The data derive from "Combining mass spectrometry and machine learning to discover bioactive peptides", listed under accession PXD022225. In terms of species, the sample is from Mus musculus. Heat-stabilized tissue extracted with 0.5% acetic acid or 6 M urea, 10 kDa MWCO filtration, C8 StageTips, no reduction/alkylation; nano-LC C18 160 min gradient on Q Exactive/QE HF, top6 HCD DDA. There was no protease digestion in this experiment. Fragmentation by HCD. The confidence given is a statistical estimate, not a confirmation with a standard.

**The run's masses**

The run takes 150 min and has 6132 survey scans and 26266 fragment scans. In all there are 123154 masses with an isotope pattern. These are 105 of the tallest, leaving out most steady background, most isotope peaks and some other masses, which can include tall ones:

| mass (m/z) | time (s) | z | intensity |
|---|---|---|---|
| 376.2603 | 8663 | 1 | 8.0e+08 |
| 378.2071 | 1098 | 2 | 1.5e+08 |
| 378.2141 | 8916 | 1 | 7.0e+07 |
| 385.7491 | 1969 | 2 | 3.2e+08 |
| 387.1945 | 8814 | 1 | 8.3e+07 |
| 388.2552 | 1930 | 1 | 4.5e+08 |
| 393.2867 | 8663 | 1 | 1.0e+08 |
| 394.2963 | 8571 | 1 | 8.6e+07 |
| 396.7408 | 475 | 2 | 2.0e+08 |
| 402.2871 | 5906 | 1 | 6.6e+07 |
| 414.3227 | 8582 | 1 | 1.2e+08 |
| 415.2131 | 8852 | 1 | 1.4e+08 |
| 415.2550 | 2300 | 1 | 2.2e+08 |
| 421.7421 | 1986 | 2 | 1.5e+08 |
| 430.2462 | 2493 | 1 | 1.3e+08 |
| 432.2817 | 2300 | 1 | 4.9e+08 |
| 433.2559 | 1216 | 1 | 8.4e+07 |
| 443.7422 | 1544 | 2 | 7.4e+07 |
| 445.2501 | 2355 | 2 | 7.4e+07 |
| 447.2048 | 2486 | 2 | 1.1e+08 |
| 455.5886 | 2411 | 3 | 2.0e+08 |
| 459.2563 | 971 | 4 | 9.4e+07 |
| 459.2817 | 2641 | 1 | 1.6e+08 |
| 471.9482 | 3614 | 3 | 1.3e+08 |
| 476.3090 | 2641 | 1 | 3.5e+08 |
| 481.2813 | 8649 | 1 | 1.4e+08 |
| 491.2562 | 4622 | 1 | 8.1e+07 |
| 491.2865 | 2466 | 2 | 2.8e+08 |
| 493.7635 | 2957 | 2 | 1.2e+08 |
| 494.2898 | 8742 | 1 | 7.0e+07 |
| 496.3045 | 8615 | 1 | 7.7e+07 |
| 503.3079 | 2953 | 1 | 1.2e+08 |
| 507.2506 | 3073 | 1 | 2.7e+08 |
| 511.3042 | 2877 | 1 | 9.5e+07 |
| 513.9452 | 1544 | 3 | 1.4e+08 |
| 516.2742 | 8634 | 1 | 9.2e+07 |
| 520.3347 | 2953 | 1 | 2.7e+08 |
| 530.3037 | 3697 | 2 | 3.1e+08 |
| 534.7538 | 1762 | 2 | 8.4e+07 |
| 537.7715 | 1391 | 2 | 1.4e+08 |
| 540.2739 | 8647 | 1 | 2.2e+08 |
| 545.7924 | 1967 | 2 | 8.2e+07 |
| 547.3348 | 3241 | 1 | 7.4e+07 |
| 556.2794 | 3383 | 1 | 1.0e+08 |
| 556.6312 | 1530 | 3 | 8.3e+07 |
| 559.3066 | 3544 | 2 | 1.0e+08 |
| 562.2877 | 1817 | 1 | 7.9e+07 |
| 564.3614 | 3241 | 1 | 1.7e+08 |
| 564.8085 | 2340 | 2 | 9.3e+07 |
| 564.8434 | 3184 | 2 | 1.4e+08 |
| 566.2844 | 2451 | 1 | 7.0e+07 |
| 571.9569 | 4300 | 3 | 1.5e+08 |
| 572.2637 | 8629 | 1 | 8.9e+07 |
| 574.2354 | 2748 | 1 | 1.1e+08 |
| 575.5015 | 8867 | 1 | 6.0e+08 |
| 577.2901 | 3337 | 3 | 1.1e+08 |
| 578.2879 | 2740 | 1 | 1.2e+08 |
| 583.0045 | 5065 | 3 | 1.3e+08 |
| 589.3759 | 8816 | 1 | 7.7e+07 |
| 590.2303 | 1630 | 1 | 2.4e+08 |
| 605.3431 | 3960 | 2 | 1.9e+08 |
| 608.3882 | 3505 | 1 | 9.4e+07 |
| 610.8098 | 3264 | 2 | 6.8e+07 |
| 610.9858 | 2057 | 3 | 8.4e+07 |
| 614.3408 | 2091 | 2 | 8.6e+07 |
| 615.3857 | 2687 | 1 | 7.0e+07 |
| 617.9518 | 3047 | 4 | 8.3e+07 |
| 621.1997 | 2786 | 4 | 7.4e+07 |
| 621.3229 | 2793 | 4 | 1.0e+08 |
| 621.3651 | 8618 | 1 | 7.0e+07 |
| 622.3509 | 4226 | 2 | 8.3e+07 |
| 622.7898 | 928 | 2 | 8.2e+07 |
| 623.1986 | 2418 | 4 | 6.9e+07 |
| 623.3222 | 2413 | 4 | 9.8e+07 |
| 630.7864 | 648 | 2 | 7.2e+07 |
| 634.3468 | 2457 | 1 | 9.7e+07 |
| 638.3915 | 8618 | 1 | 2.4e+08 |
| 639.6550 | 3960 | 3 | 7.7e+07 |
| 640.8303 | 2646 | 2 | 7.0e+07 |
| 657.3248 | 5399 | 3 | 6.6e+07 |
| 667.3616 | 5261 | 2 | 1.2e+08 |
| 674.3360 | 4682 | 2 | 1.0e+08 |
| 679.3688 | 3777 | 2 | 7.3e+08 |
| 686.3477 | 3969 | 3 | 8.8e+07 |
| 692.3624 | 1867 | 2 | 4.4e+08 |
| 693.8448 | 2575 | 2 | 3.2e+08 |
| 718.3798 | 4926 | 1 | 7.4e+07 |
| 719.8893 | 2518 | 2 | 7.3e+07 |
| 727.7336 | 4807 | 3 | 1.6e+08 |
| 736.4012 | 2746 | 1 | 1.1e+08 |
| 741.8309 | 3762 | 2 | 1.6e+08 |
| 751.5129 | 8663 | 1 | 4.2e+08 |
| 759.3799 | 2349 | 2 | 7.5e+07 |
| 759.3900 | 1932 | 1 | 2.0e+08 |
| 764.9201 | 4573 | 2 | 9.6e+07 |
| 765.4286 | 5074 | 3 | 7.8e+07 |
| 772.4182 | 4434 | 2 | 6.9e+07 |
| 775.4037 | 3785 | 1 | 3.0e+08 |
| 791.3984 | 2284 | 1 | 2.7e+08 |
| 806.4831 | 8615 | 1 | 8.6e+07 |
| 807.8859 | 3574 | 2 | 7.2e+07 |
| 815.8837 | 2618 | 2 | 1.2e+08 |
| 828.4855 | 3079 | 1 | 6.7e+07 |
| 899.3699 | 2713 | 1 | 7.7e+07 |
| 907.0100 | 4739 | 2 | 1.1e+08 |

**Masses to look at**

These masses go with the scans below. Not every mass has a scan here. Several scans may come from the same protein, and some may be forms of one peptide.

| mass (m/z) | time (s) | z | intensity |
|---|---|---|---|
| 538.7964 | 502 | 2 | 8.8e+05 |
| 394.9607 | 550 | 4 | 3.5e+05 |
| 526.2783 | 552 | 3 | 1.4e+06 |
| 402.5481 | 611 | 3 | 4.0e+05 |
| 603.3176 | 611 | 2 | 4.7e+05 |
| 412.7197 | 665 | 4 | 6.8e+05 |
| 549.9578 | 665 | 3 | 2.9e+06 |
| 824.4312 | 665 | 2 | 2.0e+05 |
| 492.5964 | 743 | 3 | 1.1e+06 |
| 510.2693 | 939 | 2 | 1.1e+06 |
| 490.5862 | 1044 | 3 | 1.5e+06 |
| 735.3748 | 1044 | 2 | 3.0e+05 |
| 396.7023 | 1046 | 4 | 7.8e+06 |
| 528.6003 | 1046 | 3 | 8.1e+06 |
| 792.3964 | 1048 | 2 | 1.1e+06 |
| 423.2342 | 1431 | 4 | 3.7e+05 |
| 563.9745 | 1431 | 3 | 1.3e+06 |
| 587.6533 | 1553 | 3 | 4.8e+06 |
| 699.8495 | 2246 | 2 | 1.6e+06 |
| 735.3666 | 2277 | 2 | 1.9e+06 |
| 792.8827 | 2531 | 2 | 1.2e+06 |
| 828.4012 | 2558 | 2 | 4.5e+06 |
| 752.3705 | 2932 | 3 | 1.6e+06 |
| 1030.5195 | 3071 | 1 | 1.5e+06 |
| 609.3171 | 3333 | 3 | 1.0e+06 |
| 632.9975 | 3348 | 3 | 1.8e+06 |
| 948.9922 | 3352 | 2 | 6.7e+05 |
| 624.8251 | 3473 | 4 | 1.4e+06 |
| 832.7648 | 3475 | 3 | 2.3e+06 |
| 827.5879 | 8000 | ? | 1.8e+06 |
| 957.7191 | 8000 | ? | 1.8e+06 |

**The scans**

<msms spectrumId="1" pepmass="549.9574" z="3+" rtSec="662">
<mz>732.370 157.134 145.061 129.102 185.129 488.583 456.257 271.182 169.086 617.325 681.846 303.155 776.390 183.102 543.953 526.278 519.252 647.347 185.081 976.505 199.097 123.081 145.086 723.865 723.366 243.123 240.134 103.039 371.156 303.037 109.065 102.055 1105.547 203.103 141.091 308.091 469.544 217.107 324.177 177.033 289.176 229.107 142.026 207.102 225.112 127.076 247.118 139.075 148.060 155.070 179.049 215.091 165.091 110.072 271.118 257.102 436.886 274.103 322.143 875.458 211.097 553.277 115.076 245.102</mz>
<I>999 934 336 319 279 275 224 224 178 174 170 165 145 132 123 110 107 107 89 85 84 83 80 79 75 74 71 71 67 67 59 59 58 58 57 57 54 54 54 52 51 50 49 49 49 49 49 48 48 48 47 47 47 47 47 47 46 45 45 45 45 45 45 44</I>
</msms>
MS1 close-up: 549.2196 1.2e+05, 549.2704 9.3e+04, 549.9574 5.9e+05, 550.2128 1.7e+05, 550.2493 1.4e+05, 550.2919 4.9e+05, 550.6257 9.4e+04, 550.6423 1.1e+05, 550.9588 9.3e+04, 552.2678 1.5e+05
Ions assigned: imm. E at 102.06, a2 at 157.13, b2 at 185.13, y5²⁺ at 324.18, y12³⁺ at 488.58, y4 at 519.25, y13³⁺ at 526.28, precursor-H2O³⁺ at 543.95, y9²⁺ at 553.28, y10²⁺ at 617.33, y5 at 647.35, y11²⁺ at 681.85, y12-H2O²⁺ at 723.37, y12-H2O²⁺+i at 723.87, y12²⁺ at 732.37, y6 at 776.39, y7 at 875.46, y8 at 976.51, y9 at 1105.55
Call: AITEKETVEKERQS
Confidence in the match: secure
From: Secretogranin-3 (Scg3, P47867)

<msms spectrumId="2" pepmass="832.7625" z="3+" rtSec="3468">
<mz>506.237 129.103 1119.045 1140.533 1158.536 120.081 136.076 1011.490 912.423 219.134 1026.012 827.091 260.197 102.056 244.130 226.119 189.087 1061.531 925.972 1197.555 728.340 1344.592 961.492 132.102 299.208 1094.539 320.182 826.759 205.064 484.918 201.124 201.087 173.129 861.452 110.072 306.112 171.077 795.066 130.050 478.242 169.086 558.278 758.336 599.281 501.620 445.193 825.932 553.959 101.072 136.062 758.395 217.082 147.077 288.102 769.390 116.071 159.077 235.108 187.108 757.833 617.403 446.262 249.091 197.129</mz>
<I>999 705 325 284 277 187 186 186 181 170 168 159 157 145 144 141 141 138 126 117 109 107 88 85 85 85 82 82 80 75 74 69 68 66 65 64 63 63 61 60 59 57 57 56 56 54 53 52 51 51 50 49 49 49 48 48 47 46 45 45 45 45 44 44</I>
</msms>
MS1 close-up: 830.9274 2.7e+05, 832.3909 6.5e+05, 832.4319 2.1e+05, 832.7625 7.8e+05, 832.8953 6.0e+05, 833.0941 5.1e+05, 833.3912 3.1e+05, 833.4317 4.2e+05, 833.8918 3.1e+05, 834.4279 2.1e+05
Ions assigned: imm. Q at 101.07, imm. E at 102.06, y1 at 132.10, y2 at 260.20, y4 at 446.26, y5-NH3 at 558.28, b13²⁺ at 769.39, b14²⁺ at 825.93, precursor-H2O³⁺ at 826.76, precursor-NH3³⁺ at 827.09, b15²⁺ at 861.45, b16²⁺ at 925.97, b17²⁺ at 961.49, b18²⁺ at 1026.01, b19²⁺ at 1061.53, b20²⁺ at 1119.05
Call: NRELSAERPLNEQIAEAEADKI
Confidence in the match: probable
From: Secretogranin-3 (Scg3, P47867)

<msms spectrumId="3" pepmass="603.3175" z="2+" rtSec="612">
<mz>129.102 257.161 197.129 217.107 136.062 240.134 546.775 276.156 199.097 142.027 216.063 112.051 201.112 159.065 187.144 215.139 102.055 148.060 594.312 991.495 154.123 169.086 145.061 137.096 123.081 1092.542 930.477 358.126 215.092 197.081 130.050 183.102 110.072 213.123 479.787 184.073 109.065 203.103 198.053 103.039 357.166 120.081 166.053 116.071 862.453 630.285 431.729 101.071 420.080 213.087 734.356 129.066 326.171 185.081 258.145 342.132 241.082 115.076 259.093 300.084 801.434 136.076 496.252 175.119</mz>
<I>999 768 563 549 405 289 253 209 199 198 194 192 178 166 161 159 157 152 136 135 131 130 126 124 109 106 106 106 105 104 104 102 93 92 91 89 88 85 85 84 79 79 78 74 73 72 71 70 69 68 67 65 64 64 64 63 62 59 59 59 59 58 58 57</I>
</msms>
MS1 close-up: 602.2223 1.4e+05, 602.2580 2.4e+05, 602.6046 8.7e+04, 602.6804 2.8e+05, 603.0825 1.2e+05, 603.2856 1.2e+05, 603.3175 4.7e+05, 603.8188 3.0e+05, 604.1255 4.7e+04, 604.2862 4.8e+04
Ions assigned: imm. E at 102.06, y1-H2O at 130.05, y1 at 148.06, a2 at 187.14, b2-H2O at 197.13, b2 at 215.14, y2-H2O at 258.15, y2 at 276.16, b3-H2O at 326.17, y7²⁺ at 431.73, y8²⁺ at 496.25, y9²⁺ at 546.78, precursor-H2O²⁺ at 594.31, y6 at 734.36, b7 at 801.43, y7 at 862.45, b8 at 930.48, y8 at 991.50, y9 at 1092.54
Call: ITEKETVEKE
Confidence in the match: secure
From: Secretogranin-3 (Scg3, P47867)

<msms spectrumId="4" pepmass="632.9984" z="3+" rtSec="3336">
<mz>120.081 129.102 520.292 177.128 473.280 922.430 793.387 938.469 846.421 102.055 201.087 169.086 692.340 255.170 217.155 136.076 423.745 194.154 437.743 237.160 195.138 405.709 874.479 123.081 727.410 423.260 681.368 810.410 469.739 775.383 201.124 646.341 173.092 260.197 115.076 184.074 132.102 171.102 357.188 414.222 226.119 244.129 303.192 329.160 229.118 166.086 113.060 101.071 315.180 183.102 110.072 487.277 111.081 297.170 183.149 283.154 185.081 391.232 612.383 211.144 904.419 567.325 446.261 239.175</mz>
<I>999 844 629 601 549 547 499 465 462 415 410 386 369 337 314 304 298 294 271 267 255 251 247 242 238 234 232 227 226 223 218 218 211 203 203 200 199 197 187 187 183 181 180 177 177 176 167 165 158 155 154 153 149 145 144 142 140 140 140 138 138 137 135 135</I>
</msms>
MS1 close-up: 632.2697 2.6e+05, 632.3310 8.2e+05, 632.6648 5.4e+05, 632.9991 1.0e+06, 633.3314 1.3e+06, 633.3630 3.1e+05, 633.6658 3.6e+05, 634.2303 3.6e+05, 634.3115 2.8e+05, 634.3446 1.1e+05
Compared with scan 2, the neutral mass is about 599.29 Da lighter. Shared peaks include scan 2's y1, y2 and y4. Shifted by that mass, divided by the ion's charge: that scan's b13²⁺ to 469.74 (b8²⁺ here).
Ions assigned: imm. Q at 101.07, imm. E at 102.06, y1 at 132.10, a2 at 173.09, b2 at 201.09, y2 at 260.20, b3 at 357.19, b7²⁺ at 405.71, y4 at 446.26, b8²⁺ at 469.74, b5 at 567.33, y6 at 646.34, b6 at 681.37, y7 at 775.38, b7-NH3 at 793.39, b7 at 810.41, y8 at 846.42, b8 at 938.47
Call: AERPLNEQIAEAEADKI
Confidence in the match: secure
From: Secretogranin-3 (Scg3, P47867)

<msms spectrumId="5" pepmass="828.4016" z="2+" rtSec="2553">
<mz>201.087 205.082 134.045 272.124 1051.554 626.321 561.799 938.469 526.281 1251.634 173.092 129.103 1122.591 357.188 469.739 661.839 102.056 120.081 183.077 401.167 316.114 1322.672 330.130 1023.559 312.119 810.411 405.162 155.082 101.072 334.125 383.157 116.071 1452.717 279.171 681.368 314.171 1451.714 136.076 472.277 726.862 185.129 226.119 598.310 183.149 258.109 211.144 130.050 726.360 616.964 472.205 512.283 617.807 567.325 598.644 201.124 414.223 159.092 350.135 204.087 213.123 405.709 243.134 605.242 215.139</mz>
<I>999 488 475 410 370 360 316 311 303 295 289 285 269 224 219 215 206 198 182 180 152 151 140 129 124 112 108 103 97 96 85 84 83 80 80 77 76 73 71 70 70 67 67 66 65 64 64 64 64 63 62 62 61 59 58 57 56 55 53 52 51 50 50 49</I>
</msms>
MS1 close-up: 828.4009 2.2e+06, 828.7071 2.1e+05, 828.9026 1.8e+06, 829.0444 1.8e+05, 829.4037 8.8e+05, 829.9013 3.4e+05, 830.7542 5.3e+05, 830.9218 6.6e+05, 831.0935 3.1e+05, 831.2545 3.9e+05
Against scan 4, the neutral mass is about 241.18 Da lighter. Shared peaks include that scan's b2, b3, b5, b6, b7, b7²⁺, b8 and b8²⁺. Shifted by that mass: scan 4's y4 to 205.08 (y2 here), y6 to 405.16 (y4 here), y8 to 605.24 (y6 here).
Ions assigned: imm. Q at 101.07, imm. E at 102.06, y1 at 134.05, a2 at 173.09, b2-H2O at 183.08, internal-PL-CO at 183.15, internal-IA at 185.13, b2 at 201.09, y2 at 205.08, internal-PL at 211.14, internal-EQ at 258.11, internal-AEA at 272.12, internal-EAE-H2O at 312.12, internal-IAE at 314.17, y3-H2O at 316.11, internal-EAE at 330.13, y3 at 334.13, b3 at 357.19, internal-AEAE at 401.17, y4 at 405.16, b7²⁺ at 405.71, b8²⁺ at 469.74, b9²⁺ at 526.28, b10²⁺ at 561.80, b5 at 567.33, y6 at 605.24, b11-NH3²⁺ at 617.81, b11²⁺ at 626.32, b12²⁺ at 661.84, b6 at 681.37, b13²⁺ at 726.36, b13²⁺+i at 726.86, b7 at 810.41, b8 at 938.47, a9 at 1023.56, b9 at 1051.55, b10 at 1122.59, b11 at 1251.63, b12 at 1322.67, b13 at 1451.71, b13+i at 1452.72
Call: AERPLNEQIAEAEAD
Confidence in the match: secure
From: Secretogranin-3 (Scg3, P47867)

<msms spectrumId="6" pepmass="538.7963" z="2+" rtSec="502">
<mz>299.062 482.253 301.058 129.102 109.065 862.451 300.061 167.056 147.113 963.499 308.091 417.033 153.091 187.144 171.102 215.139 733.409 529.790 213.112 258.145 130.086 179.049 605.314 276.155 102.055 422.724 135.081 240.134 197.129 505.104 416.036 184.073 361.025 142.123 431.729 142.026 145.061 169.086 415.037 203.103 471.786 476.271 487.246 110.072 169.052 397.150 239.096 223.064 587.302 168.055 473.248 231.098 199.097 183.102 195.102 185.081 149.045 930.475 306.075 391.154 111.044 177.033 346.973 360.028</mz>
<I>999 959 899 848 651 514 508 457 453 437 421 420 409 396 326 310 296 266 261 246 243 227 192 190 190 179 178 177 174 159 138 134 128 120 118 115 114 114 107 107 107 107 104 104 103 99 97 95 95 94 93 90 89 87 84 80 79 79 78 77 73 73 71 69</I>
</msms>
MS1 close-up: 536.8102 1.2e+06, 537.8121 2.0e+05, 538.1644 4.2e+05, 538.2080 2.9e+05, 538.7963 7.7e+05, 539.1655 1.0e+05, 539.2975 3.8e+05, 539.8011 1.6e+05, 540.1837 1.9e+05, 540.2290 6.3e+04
Relative to scan 3, this peptide measures about 129.04 Da lighter. The peaks in common include that scan's b2 and b8. Shifted by that mass, divided by the ion's charge: scan 3's y2 to 147.11 (y1 here), y6 to 605.31 (y5 here), y7 to 733.41 (y6 here), y8 to 862.45 (y7 here), y8²⁺ to 431.73 (y7²⁺ here).
Ions assigned: imm. E at 102.06, y1-H2O at 129.10, y1-NH3 at 130.09, y1 at 147.11, a2 at 187.14, b2-H2O at 197.13, b2 at 215.14, y2-H2O at 258.15, y2 at 276.16, y7-H2O²⁺ at 422.72, y7²⁺ at 431.73, y8-H2O²⁺ at 473.25, y4 at 476.27, y8²⁺ at 482.25, precursor-H2O²⁺ at 529.79, y5-H2O at 587.30, y5 at 605.31, y6 at 733.41, y7 at 862.45, b8 at 930.48, y8 at 963.50
Call: ITEKETVEK
Confidence in the match: secure
From: Secretogranin-3 (Scg3, P47867)

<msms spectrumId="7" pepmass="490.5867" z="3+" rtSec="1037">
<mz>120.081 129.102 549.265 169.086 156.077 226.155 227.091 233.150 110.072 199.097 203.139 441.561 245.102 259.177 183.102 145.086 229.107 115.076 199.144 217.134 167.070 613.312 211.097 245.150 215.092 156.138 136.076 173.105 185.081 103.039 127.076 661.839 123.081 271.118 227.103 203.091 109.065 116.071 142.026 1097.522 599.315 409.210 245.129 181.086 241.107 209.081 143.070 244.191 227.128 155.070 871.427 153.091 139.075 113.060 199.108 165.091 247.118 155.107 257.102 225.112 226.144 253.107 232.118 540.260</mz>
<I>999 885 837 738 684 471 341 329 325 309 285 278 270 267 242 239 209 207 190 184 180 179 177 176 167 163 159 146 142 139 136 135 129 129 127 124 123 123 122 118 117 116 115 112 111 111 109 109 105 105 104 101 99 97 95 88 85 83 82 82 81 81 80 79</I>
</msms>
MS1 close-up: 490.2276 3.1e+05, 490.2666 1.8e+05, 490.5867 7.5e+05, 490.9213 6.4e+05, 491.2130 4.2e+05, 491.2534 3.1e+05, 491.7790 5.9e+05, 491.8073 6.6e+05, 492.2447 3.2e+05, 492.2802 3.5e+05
Ions assigned: imm. H at 110.07, imm. F at 120.08, y1 at 156.08, a2 at 217.13, b4-NH3²⁺ at 227.13, b2 at 245.13, y11³⁺ at 409.21, y12³⁺ at 441.56, y10-H2O²⁺ at 540.26, y10²⁺ at 549.27, b5 at 599.32, y11²⁺ at 613.31, y12²⁺ at 661.84, b8 at 871.43, y10 at 1097.52
Call: FPKPEGSQDKSLH
Confidence in the match: secure
From: Secretogranin-3 (Scg3, P47867)

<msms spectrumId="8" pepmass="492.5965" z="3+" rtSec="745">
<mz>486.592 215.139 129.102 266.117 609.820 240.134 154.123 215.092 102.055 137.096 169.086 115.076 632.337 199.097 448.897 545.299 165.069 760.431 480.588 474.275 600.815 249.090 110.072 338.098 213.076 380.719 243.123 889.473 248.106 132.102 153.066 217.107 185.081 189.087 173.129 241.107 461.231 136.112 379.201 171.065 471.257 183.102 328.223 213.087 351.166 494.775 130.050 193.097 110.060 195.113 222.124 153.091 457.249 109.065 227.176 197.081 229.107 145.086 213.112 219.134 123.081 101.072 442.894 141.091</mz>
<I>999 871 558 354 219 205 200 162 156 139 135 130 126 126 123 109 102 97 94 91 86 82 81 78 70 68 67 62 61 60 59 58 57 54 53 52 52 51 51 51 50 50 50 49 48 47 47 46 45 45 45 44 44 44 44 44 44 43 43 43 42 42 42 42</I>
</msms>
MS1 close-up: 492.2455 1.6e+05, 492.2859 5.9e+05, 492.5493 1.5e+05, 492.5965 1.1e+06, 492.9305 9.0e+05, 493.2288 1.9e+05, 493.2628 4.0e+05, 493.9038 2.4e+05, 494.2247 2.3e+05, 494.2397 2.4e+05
Ions assigned: imm. Q at 101.07, a1 at 102.06, y1 at 132.10, y2 at 219.13, b2-H2O at 240.13, y6²⁺ at 380.72, precursor-H2O³⁺ at 486.59, y8²⁺ at 494.78, y9²⁺ at 545.30, y10-H2O²⁺ at 600.82, y10²⁺ at 609.82, y5 at 632.34, y6 at 760.43, y7 at 889.47
Call: EKETVEKERQSI
Confidence in the match: secure
From: Secretogranin-3 (Scg3, P47867)

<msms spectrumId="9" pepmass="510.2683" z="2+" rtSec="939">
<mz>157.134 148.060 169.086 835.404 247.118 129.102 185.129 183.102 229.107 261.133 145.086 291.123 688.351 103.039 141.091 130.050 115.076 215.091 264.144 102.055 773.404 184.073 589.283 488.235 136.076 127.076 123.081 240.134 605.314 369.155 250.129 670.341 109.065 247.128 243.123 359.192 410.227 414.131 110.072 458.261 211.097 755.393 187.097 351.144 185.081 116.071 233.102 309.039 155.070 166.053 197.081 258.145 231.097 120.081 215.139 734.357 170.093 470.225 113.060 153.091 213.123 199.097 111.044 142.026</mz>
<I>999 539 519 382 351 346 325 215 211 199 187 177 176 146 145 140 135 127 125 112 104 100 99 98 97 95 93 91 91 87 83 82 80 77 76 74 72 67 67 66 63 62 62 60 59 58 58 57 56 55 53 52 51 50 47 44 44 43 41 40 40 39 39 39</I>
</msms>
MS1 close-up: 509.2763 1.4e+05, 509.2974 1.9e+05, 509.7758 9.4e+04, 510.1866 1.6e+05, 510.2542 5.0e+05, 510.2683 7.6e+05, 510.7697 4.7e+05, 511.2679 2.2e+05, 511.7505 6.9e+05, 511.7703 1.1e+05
Against scan 1, this peptide measures about 628.33 Da lighter. The peaks in common include scan 1's b2. Moved by the same mass: that scan's y6 to 148.06 (y1 here), y7 to 247.13 (y2 here).
Ions assigned: imm. E at 102.06, y1-H2O at 130.05, y1 at 148.06, a2 at 157.13, b2 at 185.13, y2 at 247.13, internal-TEK at 359.19, internal-KETV at 458.26, internal-TEKE at 488.24, y5 at 605.31, y6 at 734.36, b7-H2O at 755.39, b7 at 773.40, y7 at 835.40
Call: AITEKETVE
Confidence in the match: secure
From: Secretogranin-3 (Scg3, P47867)

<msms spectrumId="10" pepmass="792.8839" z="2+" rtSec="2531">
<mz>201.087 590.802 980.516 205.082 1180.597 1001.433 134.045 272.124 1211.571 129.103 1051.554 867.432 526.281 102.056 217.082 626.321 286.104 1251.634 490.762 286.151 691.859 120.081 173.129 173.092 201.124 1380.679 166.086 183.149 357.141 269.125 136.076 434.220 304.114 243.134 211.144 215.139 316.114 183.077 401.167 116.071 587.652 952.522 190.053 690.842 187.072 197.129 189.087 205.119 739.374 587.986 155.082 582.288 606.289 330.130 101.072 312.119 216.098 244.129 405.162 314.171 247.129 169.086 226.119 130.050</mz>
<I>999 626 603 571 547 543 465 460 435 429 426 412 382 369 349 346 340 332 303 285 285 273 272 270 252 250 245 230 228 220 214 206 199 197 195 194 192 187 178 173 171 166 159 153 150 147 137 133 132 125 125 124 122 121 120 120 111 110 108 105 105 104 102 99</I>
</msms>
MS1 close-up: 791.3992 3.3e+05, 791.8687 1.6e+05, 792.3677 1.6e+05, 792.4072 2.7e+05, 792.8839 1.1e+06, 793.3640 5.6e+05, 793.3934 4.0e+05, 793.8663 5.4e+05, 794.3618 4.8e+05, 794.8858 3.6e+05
Compared with scan 5, the neutral mass is about 71.04 Da lighter. The peaks in common include scan 5's y1, y2 and y4. Moved by the same mass, divided by the ion's charge: scan 5's b3 to 286.15 (b2 here), b7 to 739.37 (b6 here), b8 to 867.43 (b7 here), b8²⁺ to 434.22 (b7²⁺ here), b9 to 980.52 (b8 here).
Ions assigned: imm. Q at 101.07, a1 at 102.06, y1 at 134.05, internal-AE-CO at 173.09, internal-AE-H2O at 183.08, internal-PL-CO at 183.15, y2-H2O at 187.07, internal-AE at 201.09, y2 at 205.08, internal-PL at 211.14, b2-NH3 at 269.13, internal-AEA at 272.12, b2 at 286.15, internal-EAE-H2O at 312.12, internal-IAE at 314.17, y3-H2O at 316.11, internal-EAE at 330.13, internal-AEAE at 401.17, y4 at 405.16, b7²⁺ at 434.22, b8²⁺ at 490.76, b9²⁺ at 526.28, b10-NH3²⁺ at 582.29, b10²⁺ at 590.80, b11²⁺ at 626.32, b12²⁺ at 690.84, b6 at 739.37, b7 at 867.43, a8 at 952.52, b8 at 980.52, b9 at 1051.55, b10 at 1180.60, b11 at 1251.63, b12 at 1380.68
Call: ERPLNEQIAEAEAD
Confidence in the match: secure
From: Secretogranin-3 (Scg3, P47867)

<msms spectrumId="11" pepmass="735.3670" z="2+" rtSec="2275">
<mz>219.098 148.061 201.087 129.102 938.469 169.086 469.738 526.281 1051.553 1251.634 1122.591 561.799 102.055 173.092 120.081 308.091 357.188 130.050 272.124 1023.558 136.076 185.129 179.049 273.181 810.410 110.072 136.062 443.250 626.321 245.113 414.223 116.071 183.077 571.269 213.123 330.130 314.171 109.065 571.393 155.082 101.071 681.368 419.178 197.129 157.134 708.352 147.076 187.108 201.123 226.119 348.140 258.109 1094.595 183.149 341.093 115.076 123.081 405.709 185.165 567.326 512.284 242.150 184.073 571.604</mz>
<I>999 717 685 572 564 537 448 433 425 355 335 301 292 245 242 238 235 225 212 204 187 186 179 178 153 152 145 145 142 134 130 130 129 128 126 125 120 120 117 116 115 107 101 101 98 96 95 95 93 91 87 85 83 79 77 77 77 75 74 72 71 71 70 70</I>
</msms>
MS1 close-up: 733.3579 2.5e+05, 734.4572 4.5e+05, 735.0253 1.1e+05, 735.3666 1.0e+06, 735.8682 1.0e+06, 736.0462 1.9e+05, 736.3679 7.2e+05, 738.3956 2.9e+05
Relative to scan 5, this peptide measures about 186.07 Da lighter. Shared peaks include scan 5's b8, b8²⁺, b9, b9²⁺, b10, b10²⁺, b11 and b11²⁺. Moved by the same mass: that scan's y3 to 148.06 (y1 here), y4 to 219.10 (y2 here), y6 to 419.18 (y4 here).
Ions assigned: imm. Q at 101.07, imm. E at 102.06, y1-H2O at 130.05, y1 at 148.06, internal-IA-CO at 157.13, a2 at 173.09, b2-H2O at 183.08, internal-IA at 185.13, b2 at 201.09, y2 at 219.10, internal-QI at 242.15, internal-EQ at 258.11, internal-AEA at 272.12, internal-IAE at 314.17, y3-H2O at 330.13, y3 at 348.14, b3 at 357.19, b7²⁺ at 405.71, y4 at 419.18, b8²⁺ at 469.74, b9²⁺ at 526.28, b10²⁺ at 561.80, b5 at 567.33, b11²⁺ at 626.32, b6 at 681.37, b7 at 810.41, b8 at 938.47, a9 at 1023.56, b9 at 1051.55, a10 at 1094.60, b10 at 1122.59, b11 at 1251.63
Call: AERPLNEQIAEAE
Confidence in the match: secure
From: Secretogranin-3 (Scg3, P47867)

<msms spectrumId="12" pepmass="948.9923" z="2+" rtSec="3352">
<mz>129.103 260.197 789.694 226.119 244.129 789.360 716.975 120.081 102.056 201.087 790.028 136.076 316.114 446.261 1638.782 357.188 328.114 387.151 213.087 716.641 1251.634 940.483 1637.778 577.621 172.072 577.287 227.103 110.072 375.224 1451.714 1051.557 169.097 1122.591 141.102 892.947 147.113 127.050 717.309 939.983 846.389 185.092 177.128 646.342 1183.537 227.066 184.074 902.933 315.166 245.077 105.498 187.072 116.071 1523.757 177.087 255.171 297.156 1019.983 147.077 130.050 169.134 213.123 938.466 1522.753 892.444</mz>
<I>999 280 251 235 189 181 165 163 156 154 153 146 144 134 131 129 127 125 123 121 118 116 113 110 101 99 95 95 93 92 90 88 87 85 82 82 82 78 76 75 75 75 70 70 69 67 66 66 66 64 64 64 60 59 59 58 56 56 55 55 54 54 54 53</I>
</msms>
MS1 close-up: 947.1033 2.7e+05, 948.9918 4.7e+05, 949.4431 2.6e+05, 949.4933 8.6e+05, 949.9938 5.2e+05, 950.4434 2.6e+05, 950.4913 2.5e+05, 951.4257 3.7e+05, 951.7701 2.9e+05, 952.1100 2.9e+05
Same neutral mass as scan 4, at another charge and at about the same time. Shared peaks include scan 4's b2, b3, b8, y2, y4 and y6.
Ions assigned: imm. E at 102.06, b2 at 201.09, y2 at 260.20, internal-ADK at 315.17, internal-EAD at 316.11, b3 at 357.19, y3 at 375.22, internal-AEAD at 387.15, y4 at 446.26, y6 at 646.34, b8 at 938.47, precursor-H2O²⁺ at 939.98, precursor-NH3²⁺ at 940.48, b9 at 1051.56, b10 at 1122.59, b11 at 1251.63, b13 at 1451.71, b14 at 1522.75, y14-NH3 at 1523.76, b15 at 1637.78, b15+i at 1638.78
Call: AERPLNEQIAEAEADKI
Confidence in the match: secure
From: Secretogranin-3 (Scg3, P47867)

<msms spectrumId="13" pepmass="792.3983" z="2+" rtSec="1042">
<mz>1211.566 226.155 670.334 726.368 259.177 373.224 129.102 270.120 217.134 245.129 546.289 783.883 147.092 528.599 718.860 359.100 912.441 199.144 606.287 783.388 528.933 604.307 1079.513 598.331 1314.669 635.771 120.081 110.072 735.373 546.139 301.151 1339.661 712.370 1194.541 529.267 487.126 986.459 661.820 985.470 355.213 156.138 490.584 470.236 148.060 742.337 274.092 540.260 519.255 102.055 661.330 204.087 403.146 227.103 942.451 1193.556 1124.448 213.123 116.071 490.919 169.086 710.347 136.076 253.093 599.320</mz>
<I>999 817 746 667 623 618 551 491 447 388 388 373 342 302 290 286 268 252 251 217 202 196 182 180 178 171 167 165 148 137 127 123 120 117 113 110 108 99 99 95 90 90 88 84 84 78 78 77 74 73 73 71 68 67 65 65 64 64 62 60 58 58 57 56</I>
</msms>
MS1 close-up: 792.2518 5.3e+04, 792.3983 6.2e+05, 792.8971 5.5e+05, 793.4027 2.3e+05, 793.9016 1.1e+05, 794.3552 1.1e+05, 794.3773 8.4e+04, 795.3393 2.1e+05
Against scan 7, the neutral mass is about 114.04 Da heavier. Recurring here: scan 7's b2 and b5. Moved by the same mass, divided by the ion's charge: scan 7's y1 to 270.12 (y2 here), y10 to 1211.57 (y11 here), y10²⁺ to 606.29 (y11²⁺ here), y11²⁺ to 670.33 (y12²⁺ here), y12²⁺ to 718.86 (y13²⁺ here).
Ions assigned: imm. E at 102.06, imm. H at 110.07, imm. F at 120.08, a2 at 217.13, internal-PK at 226.16, internal-PE at 227.10, b2 at 245.13, y2-NH3 at 253.09, y2 at 270.12, b3-H2O at 355.21, b3 at 373.22, y4 at 470.24, y5 at 598.33, b5 at 599.32, y11²⁺ at 606.29, y12-H2O²⁺ at 661.33, y12-NH3²⁺ at 661.82, y12²⁺ at 670.33, y13-NH3²⁺ at 710.35, y13²⁺ at 718.86, b13²⁺ at 726.37, precursor-H2O²⁺ at 783.39, precursor-NH3²⁺ at 783.88, y9 at 985.47, b9 at 986.46, y11-H2O at 1193.56, y11-NH3 at 1194.54, y11 at 1211.57, b12 at 1314.67, y12 at 1339.66
Call: FPKPEGSQDKSLHN
Confidence in the match: secure
From: Secretogranin-3 (Scg3, P47867)

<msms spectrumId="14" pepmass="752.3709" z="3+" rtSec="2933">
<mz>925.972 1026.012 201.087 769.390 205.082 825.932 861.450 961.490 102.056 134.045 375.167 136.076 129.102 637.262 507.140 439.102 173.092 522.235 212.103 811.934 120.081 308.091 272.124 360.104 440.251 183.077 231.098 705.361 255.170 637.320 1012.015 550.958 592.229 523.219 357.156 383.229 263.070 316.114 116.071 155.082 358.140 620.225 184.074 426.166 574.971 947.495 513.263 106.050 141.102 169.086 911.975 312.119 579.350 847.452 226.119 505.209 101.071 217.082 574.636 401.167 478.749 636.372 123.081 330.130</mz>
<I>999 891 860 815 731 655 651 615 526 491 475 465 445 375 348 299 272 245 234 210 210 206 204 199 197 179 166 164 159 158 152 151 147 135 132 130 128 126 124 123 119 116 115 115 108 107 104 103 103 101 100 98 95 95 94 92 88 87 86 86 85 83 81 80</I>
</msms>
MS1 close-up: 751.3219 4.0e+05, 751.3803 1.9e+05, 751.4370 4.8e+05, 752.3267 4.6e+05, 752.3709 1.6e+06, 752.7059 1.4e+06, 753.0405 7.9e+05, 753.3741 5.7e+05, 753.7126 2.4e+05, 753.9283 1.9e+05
Compared with scan 2, this peptide measures about 241.17 Da lighter. Recurring here: that scan's b13²⁺, b14²⁺, b15²⁺, b16²⁺, b17²⁺ and b18²⁺. Shifted by that mass: that scan's y4 to 205.08 (y2 here).
Ions assigned: imm. Q at 101.07, imm. E at 102.06, y1 at 134.05, y2 at 205.08, internal-AEA at 272.12, internal-EAE-H2O at 312.12, y3-H2O at 316.11, internal-EAE at 330.13, internal-AEAE at 401.17, b8²⁺ at 478.75, b12²⁺ at 705.36, b13²⁺ at 769.39, b14²⁺ at 825.93, b15²⁺ at 861.45, b16²⁺ at 925.97, b17²⁺ at 961.49, b18²⁺ at 1026.01
Call: NRELSAERPLNEQIAEAEAD
Confidence in the match: probable
From: Secretogranin-3 (Scg3, P47867)

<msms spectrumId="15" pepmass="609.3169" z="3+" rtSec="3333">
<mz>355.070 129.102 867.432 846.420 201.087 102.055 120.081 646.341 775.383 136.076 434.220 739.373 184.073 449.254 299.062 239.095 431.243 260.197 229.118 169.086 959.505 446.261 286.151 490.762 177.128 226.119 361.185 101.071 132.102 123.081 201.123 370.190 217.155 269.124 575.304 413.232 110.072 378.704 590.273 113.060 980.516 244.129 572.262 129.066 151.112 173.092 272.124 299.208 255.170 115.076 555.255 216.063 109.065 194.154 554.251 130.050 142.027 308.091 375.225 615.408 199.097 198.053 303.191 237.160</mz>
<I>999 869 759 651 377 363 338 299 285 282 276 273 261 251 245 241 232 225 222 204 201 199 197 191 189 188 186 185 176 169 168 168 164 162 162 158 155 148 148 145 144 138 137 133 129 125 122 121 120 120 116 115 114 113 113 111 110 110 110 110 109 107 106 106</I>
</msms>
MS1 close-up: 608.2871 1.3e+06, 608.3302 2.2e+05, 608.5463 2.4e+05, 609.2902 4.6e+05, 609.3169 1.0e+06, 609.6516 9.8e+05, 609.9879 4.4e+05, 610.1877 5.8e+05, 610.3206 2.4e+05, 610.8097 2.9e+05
Relative to scan 12, the neutral mass is about 71.04 Da lighter. Shared peaks include that scan's y2, y3, y4 and y6. Shifted by that mass: scan 12's b3 to 286.15 (b2 here), b8 to 867.43 (b7 here), b9 to 980.52 (b8 here).
Ions assigned: imm. Q at 101.07, a1 at 102.06, y1 at 132.10, y2 at 260.20, b2-NH3 at 269.12, internal-AEA at 272.12, b2 at 286.15, b6-H2O²⁺ at 361.19, b6²⁺ at 370.19, y3 at 375.23, b7²⁺ at 434.22, y4 at 446.26, b8²⁺ at 490.76, y5 at 575.30, y6 at 646.34, b6 at 739.37, y7 at 775.38, y8 at 846.42, b7 at 867.43, y9 at 959.51, b8 at 980.52
Call: ERPLNEQIAEAEADKI
Confidence in the match: secure
From: Secretogranin-3 (Scg3, P47867)

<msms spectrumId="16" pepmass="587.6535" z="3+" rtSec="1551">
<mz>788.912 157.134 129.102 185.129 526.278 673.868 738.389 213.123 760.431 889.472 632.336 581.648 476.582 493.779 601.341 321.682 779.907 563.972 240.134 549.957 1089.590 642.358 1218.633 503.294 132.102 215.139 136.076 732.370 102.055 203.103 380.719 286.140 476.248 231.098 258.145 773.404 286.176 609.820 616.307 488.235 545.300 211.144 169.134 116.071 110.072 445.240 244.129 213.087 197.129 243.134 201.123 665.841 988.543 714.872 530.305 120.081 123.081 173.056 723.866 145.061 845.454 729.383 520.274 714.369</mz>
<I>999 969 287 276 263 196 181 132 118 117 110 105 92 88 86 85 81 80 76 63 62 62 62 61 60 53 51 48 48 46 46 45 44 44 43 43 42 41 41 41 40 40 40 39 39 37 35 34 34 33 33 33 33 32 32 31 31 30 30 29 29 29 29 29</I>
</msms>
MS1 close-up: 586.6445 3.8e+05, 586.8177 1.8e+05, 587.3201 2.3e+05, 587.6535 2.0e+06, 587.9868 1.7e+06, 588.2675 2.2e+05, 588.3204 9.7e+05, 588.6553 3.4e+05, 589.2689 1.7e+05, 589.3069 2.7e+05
Against scan 1, the neutral mass is about 113.09 Da heavier. The peaks in common include scan 1's b2. Moved by the same mass, divided by the ion's charge: that scan's y4 to 632.34 (y5 here), y5 to 760.43 (y6 here), y5²⁺ to 380.72 (y6²⁺ here), y6 to 889.47 (y7 here), y7 to 988.54 (y8 here).
Ions assigned: imm. E at 102.06, y1 at 132.10, a2 at 157.13, b2 at 185.13, internal-IT-H2O at 197.13, y2-H2O at 201.12, internal-TE-CO at 203.10, internal-TE-H2O at 213.09, internal-IT at 215.14, internal-TE at 231.10, internal-EK-H2O at 240.13, internal-EK at 258.15, b3 at 286.18, y6²⁺ at 380.72, y7²⁺ at 445.24, internal-TEKE at 488.24, y4 at 503.29, y13³⁺ at 526.28, y9²⁺ at 545.30, y14³⁺ at 563.97, precursor-H2O³⁺ at 581.65, y10²⁺ at 609.82, y5 at 632.34, y11²⁺ at 673.87, y12-H2O²⁺ at 729.38, y12²⁺ at 738.39, y6 at 760.43, b7 at 773.40, y13-H2O²⁺ at 779.91, y13²⁺ at 788.91, y14²⁺ at 845.45, y7 at 889.47, y8 at 988.54, y9 at 1089.59, y10 at 1218.63
Call: AITEKETVEKERQSI
Confidence in the match: secure
From: Secretogranin-3 (Scg3, P47867)

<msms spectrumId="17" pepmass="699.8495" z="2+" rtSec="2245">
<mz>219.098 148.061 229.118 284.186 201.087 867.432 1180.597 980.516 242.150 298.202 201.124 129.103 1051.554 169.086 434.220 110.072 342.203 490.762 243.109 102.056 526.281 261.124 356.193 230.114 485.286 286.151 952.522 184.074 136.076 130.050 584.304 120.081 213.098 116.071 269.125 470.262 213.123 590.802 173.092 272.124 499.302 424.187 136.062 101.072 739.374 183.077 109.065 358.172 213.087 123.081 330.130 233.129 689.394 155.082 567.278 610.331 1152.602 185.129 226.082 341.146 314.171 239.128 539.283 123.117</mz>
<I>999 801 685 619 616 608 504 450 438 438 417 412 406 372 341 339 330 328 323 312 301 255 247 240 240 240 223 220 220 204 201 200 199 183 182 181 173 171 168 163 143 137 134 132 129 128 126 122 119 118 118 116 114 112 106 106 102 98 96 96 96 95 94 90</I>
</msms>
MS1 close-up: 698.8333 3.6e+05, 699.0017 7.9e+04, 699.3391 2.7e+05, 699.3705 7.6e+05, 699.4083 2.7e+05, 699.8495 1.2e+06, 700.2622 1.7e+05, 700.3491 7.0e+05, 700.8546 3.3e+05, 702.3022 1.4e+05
Relative to scan 11, this peptide measures about 71.03 Da lighter. Recurring here: that scan's y1 and y2. Moved by the same mass, divided by the ion's charge: that scan's b3 to 286.15 (b2 here), b6 to 610.33 (b5 here), b7 to 739.37 (b6 here), b8 to 867.43 (b7 here), b8²⁺ to 434.22 (b7²⁺ here).
Ions assigned: imm. Q at 101.07, a1 at 102.06, y1-H2O at 130.05, y1 at 148.06, internal-IA at 185.13, y2-H2O at 201.09, y2 at 219.10, internal-QI at 242.15, b2-NH3 at 269.13, internal-AEA at 272.12, b2 at 286.15, internal-IAE at 314.17, y3-H2O at 330.13, b7²⁺ at 434.22, b8²⁺ at 490.76, b9²⁺ at 526.28, b10²⁺ at 590.80, b5 at 610.33, b6 at 739.37, b7 at 867.43, a8 at 952.52, b8 at 980.52, b9 at 1051.55, a10 at 1152.60, b10 at 1180.60
Call: ERPLNEQIAEAE
Confidence in the match: secure
From: Secretogranin-3 (Scg3, P47867)

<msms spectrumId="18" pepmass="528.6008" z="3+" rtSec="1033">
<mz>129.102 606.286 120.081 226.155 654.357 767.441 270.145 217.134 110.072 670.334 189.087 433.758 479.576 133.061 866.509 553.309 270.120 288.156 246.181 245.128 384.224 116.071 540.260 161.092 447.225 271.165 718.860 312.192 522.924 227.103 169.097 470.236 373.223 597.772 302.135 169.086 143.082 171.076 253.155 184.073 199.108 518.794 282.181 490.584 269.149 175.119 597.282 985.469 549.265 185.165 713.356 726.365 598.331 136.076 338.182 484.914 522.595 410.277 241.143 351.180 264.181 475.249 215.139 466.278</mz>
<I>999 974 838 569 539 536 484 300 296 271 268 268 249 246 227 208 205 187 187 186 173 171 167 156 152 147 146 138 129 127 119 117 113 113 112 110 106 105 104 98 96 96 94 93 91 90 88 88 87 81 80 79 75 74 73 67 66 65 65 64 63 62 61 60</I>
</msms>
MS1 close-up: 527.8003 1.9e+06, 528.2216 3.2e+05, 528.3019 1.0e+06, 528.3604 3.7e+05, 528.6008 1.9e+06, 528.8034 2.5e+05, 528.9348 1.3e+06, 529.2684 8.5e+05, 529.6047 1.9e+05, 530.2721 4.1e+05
The same neutral mass as scan 13, in a different charge state and at about the same time. The peaks in common include scan 13's b13²⁺, y2, y4, y5, y9, y11²⁺, y12²⁺ and y13²⁺.
Ions assigned: imm. H at 110.07, imm. F at 120.08, y1 at 133.06, a2 at 217.13, b2 at 245.13, y2 at 270.12, internal-SLH at 338.18, b3 at 373.22, y12³⁺ at 447.23, internal-KSLH at 466.28, y4 at 470.24, y13³⁺ at 479.58, precursor-H2O³⁺ at 522.60, precursor-NH3³⁺ at 522.92, b10-NH3²⁺ at 549.27, y11-H2O²⁺ at 597.28, y11-NH3²⁺ at 597.77, y5 at 598.33, y11²⁺ at 606.29, y12²⁺ at 670.33, y6 at 713.36, y13²⁺ at 718.86, b13²⁺ at 726.37, y9 at 985.47
Call: FPKPEGSQDKSLHN
Confidence in the match: secure
From: Secretogranin-3 (Scg3, P47867)

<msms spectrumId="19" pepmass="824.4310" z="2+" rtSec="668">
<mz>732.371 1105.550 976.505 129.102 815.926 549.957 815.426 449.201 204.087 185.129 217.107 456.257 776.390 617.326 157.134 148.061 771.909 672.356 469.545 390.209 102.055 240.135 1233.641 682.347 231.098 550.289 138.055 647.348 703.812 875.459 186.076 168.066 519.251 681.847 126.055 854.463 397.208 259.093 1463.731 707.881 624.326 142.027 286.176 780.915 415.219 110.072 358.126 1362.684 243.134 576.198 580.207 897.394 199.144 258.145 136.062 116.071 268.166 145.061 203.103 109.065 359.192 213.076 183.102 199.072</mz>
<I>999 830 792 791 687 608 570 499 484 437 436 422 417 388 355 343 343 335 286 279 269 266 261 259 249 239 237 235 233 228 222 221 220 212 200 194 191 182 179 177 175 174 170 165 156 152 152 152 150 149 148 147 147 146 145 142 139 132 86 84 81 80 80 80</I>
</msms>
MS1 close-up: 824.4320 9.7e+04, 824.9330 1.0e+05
Same neutral mass as scan 1, at another charge and at about the same time. Recurring here: scan 1's y5, y6, y7, y8, y9, y10²⁺, y11²⁺ and y12²⁺.
Ions assigned: imm. E at 102.06, a2 at 157.13, b2 at 185.13, internal-TE-CO at 203.10, internal-TE at 231.10, internal-EK-H2O at 240.14, internal-EK at 258.15, b3-H2O at 268.17, b3 at 286.18, internal-TEK at 359.19, y3 at 390.21, b4-H2O at 397.21, b4 at 415.22, y4 at 519.25, y10²⁺ at 617.33, y5 at 647.35, b6 at 672.36, y11²⁺ at 681.85, y11²⁺+i at 682.35, b12²⁺ at 707.88, y12²⁺ at 732.37, b13²⁺ at 771.91, y6 at 776.39, precursor-H2O²⁺ at 815.43, precursor-H2O²⁺+i at 815.93, b8-H2O at 854.46, y7 at 875.46, y8 at 976.51, y9 at 1105.55, y10 at 1233.64, y11 at 1362.68, y12 at 1463.73
Call: AITEKETVEKERQS
Confidence in the match: secure
From: Secretogranin-3 (Scg3, P47867)

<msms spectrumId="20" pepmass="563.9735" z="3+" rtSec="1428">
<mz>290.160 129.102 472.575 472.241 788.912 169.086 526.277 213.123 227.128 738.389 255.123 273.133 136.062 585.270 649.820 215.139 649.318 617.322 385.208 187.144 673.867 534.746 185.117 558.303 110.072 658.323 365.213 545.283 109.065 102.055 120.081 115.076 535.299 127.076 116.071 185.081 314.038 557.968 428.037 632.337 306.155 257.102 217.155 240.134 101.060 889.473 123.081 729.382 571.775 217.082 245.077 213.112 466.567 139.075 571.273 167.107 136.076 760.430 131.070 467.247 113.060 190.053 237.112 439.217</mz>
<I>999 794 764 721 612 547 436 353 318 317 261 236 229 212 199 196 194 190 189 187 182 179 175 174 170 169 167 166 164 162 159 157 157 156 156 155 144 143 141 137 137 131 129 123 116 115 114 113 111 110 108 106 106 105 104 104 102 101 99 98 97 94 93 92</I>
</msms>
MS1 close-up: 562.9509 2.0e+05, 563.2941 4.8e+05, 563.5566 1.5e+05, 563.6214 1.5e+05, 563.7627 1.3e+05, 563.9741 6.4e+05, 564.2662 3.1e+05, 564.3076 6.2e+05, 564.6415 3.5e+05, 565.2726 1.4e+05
Compared with scan 16, the neutral mass is about 71.04 Da lighter. Shared peaks include scan 16's y5, y6, y7, y11²⁺, y12²⁺, y13²⁺ and y13³⁺. Moved by the same mass: scan 16's b3 to 215.14 (b2 here).
Ions assigned: imm. E at 102.06, a2 at 187.14, b2 at 215.14, y13³⁺ at 526.28, precursor-H2O³⁺ at 557.97, precursor-H2O³⁺+i at 558.30, y5 at 632.34, y11²⁺ at 673.87, y12-H2O²⁺ at 729.38, y12²⁺ at 738.39, y6 at 760.43, y13²⁺ at 788.91, y7 at 889.47
Call: ITEKETVEKERQSI
Confidence in the match: probable
From: Secretogranin-3 (Scg3, P47867)

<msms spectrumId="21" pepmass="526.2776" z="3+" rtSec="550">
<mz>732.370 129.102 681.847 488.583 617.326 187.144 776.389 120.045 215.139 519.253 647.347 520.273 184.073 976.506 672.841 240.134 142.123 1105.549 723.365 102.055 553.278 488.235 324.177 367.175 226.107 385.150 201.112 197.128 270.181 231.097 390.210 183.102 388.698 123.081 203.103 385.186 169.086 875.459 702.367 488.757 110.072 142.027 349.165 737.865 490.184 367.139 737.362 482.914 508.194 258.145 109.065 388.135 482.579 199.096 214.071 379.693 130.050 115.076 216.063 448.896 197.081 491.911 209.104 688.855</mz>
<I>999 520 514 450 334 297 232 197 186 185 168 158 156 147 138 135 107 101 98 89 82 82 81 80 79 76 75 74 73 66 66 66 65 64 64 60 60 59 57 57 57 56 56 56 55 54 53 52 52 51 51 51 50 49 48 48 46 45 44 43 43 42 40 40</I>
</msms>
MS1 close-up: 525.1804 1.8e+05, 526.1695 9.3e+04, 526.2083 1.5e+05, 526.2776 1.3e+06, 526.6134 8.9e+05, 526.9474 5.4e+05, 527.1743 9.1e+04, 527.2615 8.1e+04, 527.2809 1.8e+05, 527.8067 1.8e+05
Relative to scan 19, this peptide measures about 71.04 Da lighter. Shared peaks include that scan's y5, y6, y7, y8, y9, y10²⁺, y11²⁺ and y12²⁺. Shifted by that mass: that scan's b3 to 215.14 (b2 here).
Ions assigned: imm. E at 102.06, a2 at 187.14, b2-H2O at 197.13, internal-TE-CO at 203.10, b2 at 215.14, internal-TE at 231.10, internal-EK-H2O at 240.13, internal-EK at 258.15, y5²⁺ at 324.18, y6-H2O²⁺ at 379.69, y6²⁺ at 388.70, y3 at 390.21, internal-TEKE at 488.24, y12³⁺ at 488.58, y8²⁺ at 488.76, y4 at 519.25, precursor-H2O³⁺ at 520.27, y9²⁺ at 553.28, y10²⁺ at 617.33, y5 at 647.35, y11-H2O²⁺ at 672.84, y11²⁺ at 681.85, b6 at 702.37, y12-H2O²⁺ at 723.37, y12²⁺ at 732.37, y6 at 776.39, y7 at 875.46, y8 at 976.51, y9 at 1105.55
Call: ITEKETVEKERQS
Confidence in the match: secure
From: Secretogranin-3 (Scg3, P47867)

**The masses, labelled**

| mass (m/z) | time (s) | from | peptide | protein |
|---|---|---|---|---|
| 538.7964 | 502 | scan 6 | ITEKETVEK | Scg3 |
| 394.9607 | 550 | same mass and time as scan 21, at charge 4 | ITEKETVEKERQS | Scg3 |
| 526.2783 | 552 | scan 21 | ITEKETVEKERQS | Scg3 |
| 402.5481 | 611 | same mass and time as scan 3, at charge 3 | ITEKETVEKE | Scg3 |
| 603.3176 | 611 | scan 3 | ITEKETVEKE | Scg3 |
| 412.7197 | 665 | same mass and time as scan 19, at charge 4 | AITEKETVEKERQS | Scg3 |
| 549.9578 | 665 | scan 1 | AITEKETVEKERQS | Scg3 |
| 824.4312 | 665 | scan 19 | AITEKETVEKERQS | Scg3 |
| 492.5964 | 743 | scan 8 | EKETVEKERQSI | Scg3 |
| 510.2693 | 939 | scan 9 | AITEKETVE | Scg3 |
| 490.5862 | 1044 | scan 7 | FPKPEGSQDKSLH | Scg3 |
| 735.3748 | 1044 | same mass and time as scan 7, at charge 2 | FPKPEGSQDKSLH | Scg3 |
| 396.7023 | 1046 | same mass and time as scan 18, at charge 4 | FPKPEGSQDKSLHN | Scg3 |
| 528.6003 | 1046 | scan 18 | FPKPEGSQDKSLHN | Scg3 |
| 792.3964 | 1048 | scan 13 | FPKPEGSQDKSLHN | Scg3 |
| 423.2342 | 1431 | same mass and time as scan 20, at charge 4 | ITEKETVEKERQSI | Scg3 |
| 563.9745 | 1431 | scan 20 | ITEKETVEKERQSI | Scg3 |
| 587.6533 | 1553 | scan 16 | AITEKETVEKERQSI | Scg3 |
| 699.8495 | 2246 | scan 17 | ERPLNEQIAEAE | Scg3 |
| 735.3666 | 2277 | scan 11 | AERPLNEQIAEAE | Scg3 |
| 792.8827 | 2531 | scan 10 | ERPLNEQIAEAEAD | Scg3 |
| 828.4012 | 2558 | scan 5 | AERPLNEQIAEAEAD | Scg3 |
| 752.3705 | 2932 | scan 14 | NRELSAERPLNEQIAEAEAD | Scg3 |
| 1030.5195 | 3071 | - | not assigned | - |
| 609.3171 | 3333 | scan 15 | ERPLNEQIAEAEADKI | Scg3 |
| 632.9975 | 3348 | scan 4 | AERPLNEQIAEAEADKI | Scg3 |
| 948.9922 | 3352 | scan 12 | AERPLNEQIAEAEADKI | Scg3 |
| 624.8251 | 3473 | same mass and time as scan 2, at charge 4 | NRELSAERPLNEQIAEAEADKI | Scg3 |
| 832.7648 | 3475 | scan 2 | NRELSAERPLNEQIAEAEADKI | Scg3 |
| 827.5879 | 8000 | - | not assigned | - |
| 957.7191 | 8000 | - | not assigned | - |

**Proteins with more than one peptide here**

- Scans 1, 2, 3, 4, 5, 6, 7, 8, 9, 10, 11, 12, 13, 14, 15, 16, 17, 18, 19, 20 and 21: 18 peptides of Secretogranin-3 (Scg3, P47867). These scans cover residues 23-57 and 83-97 of its 471 residues.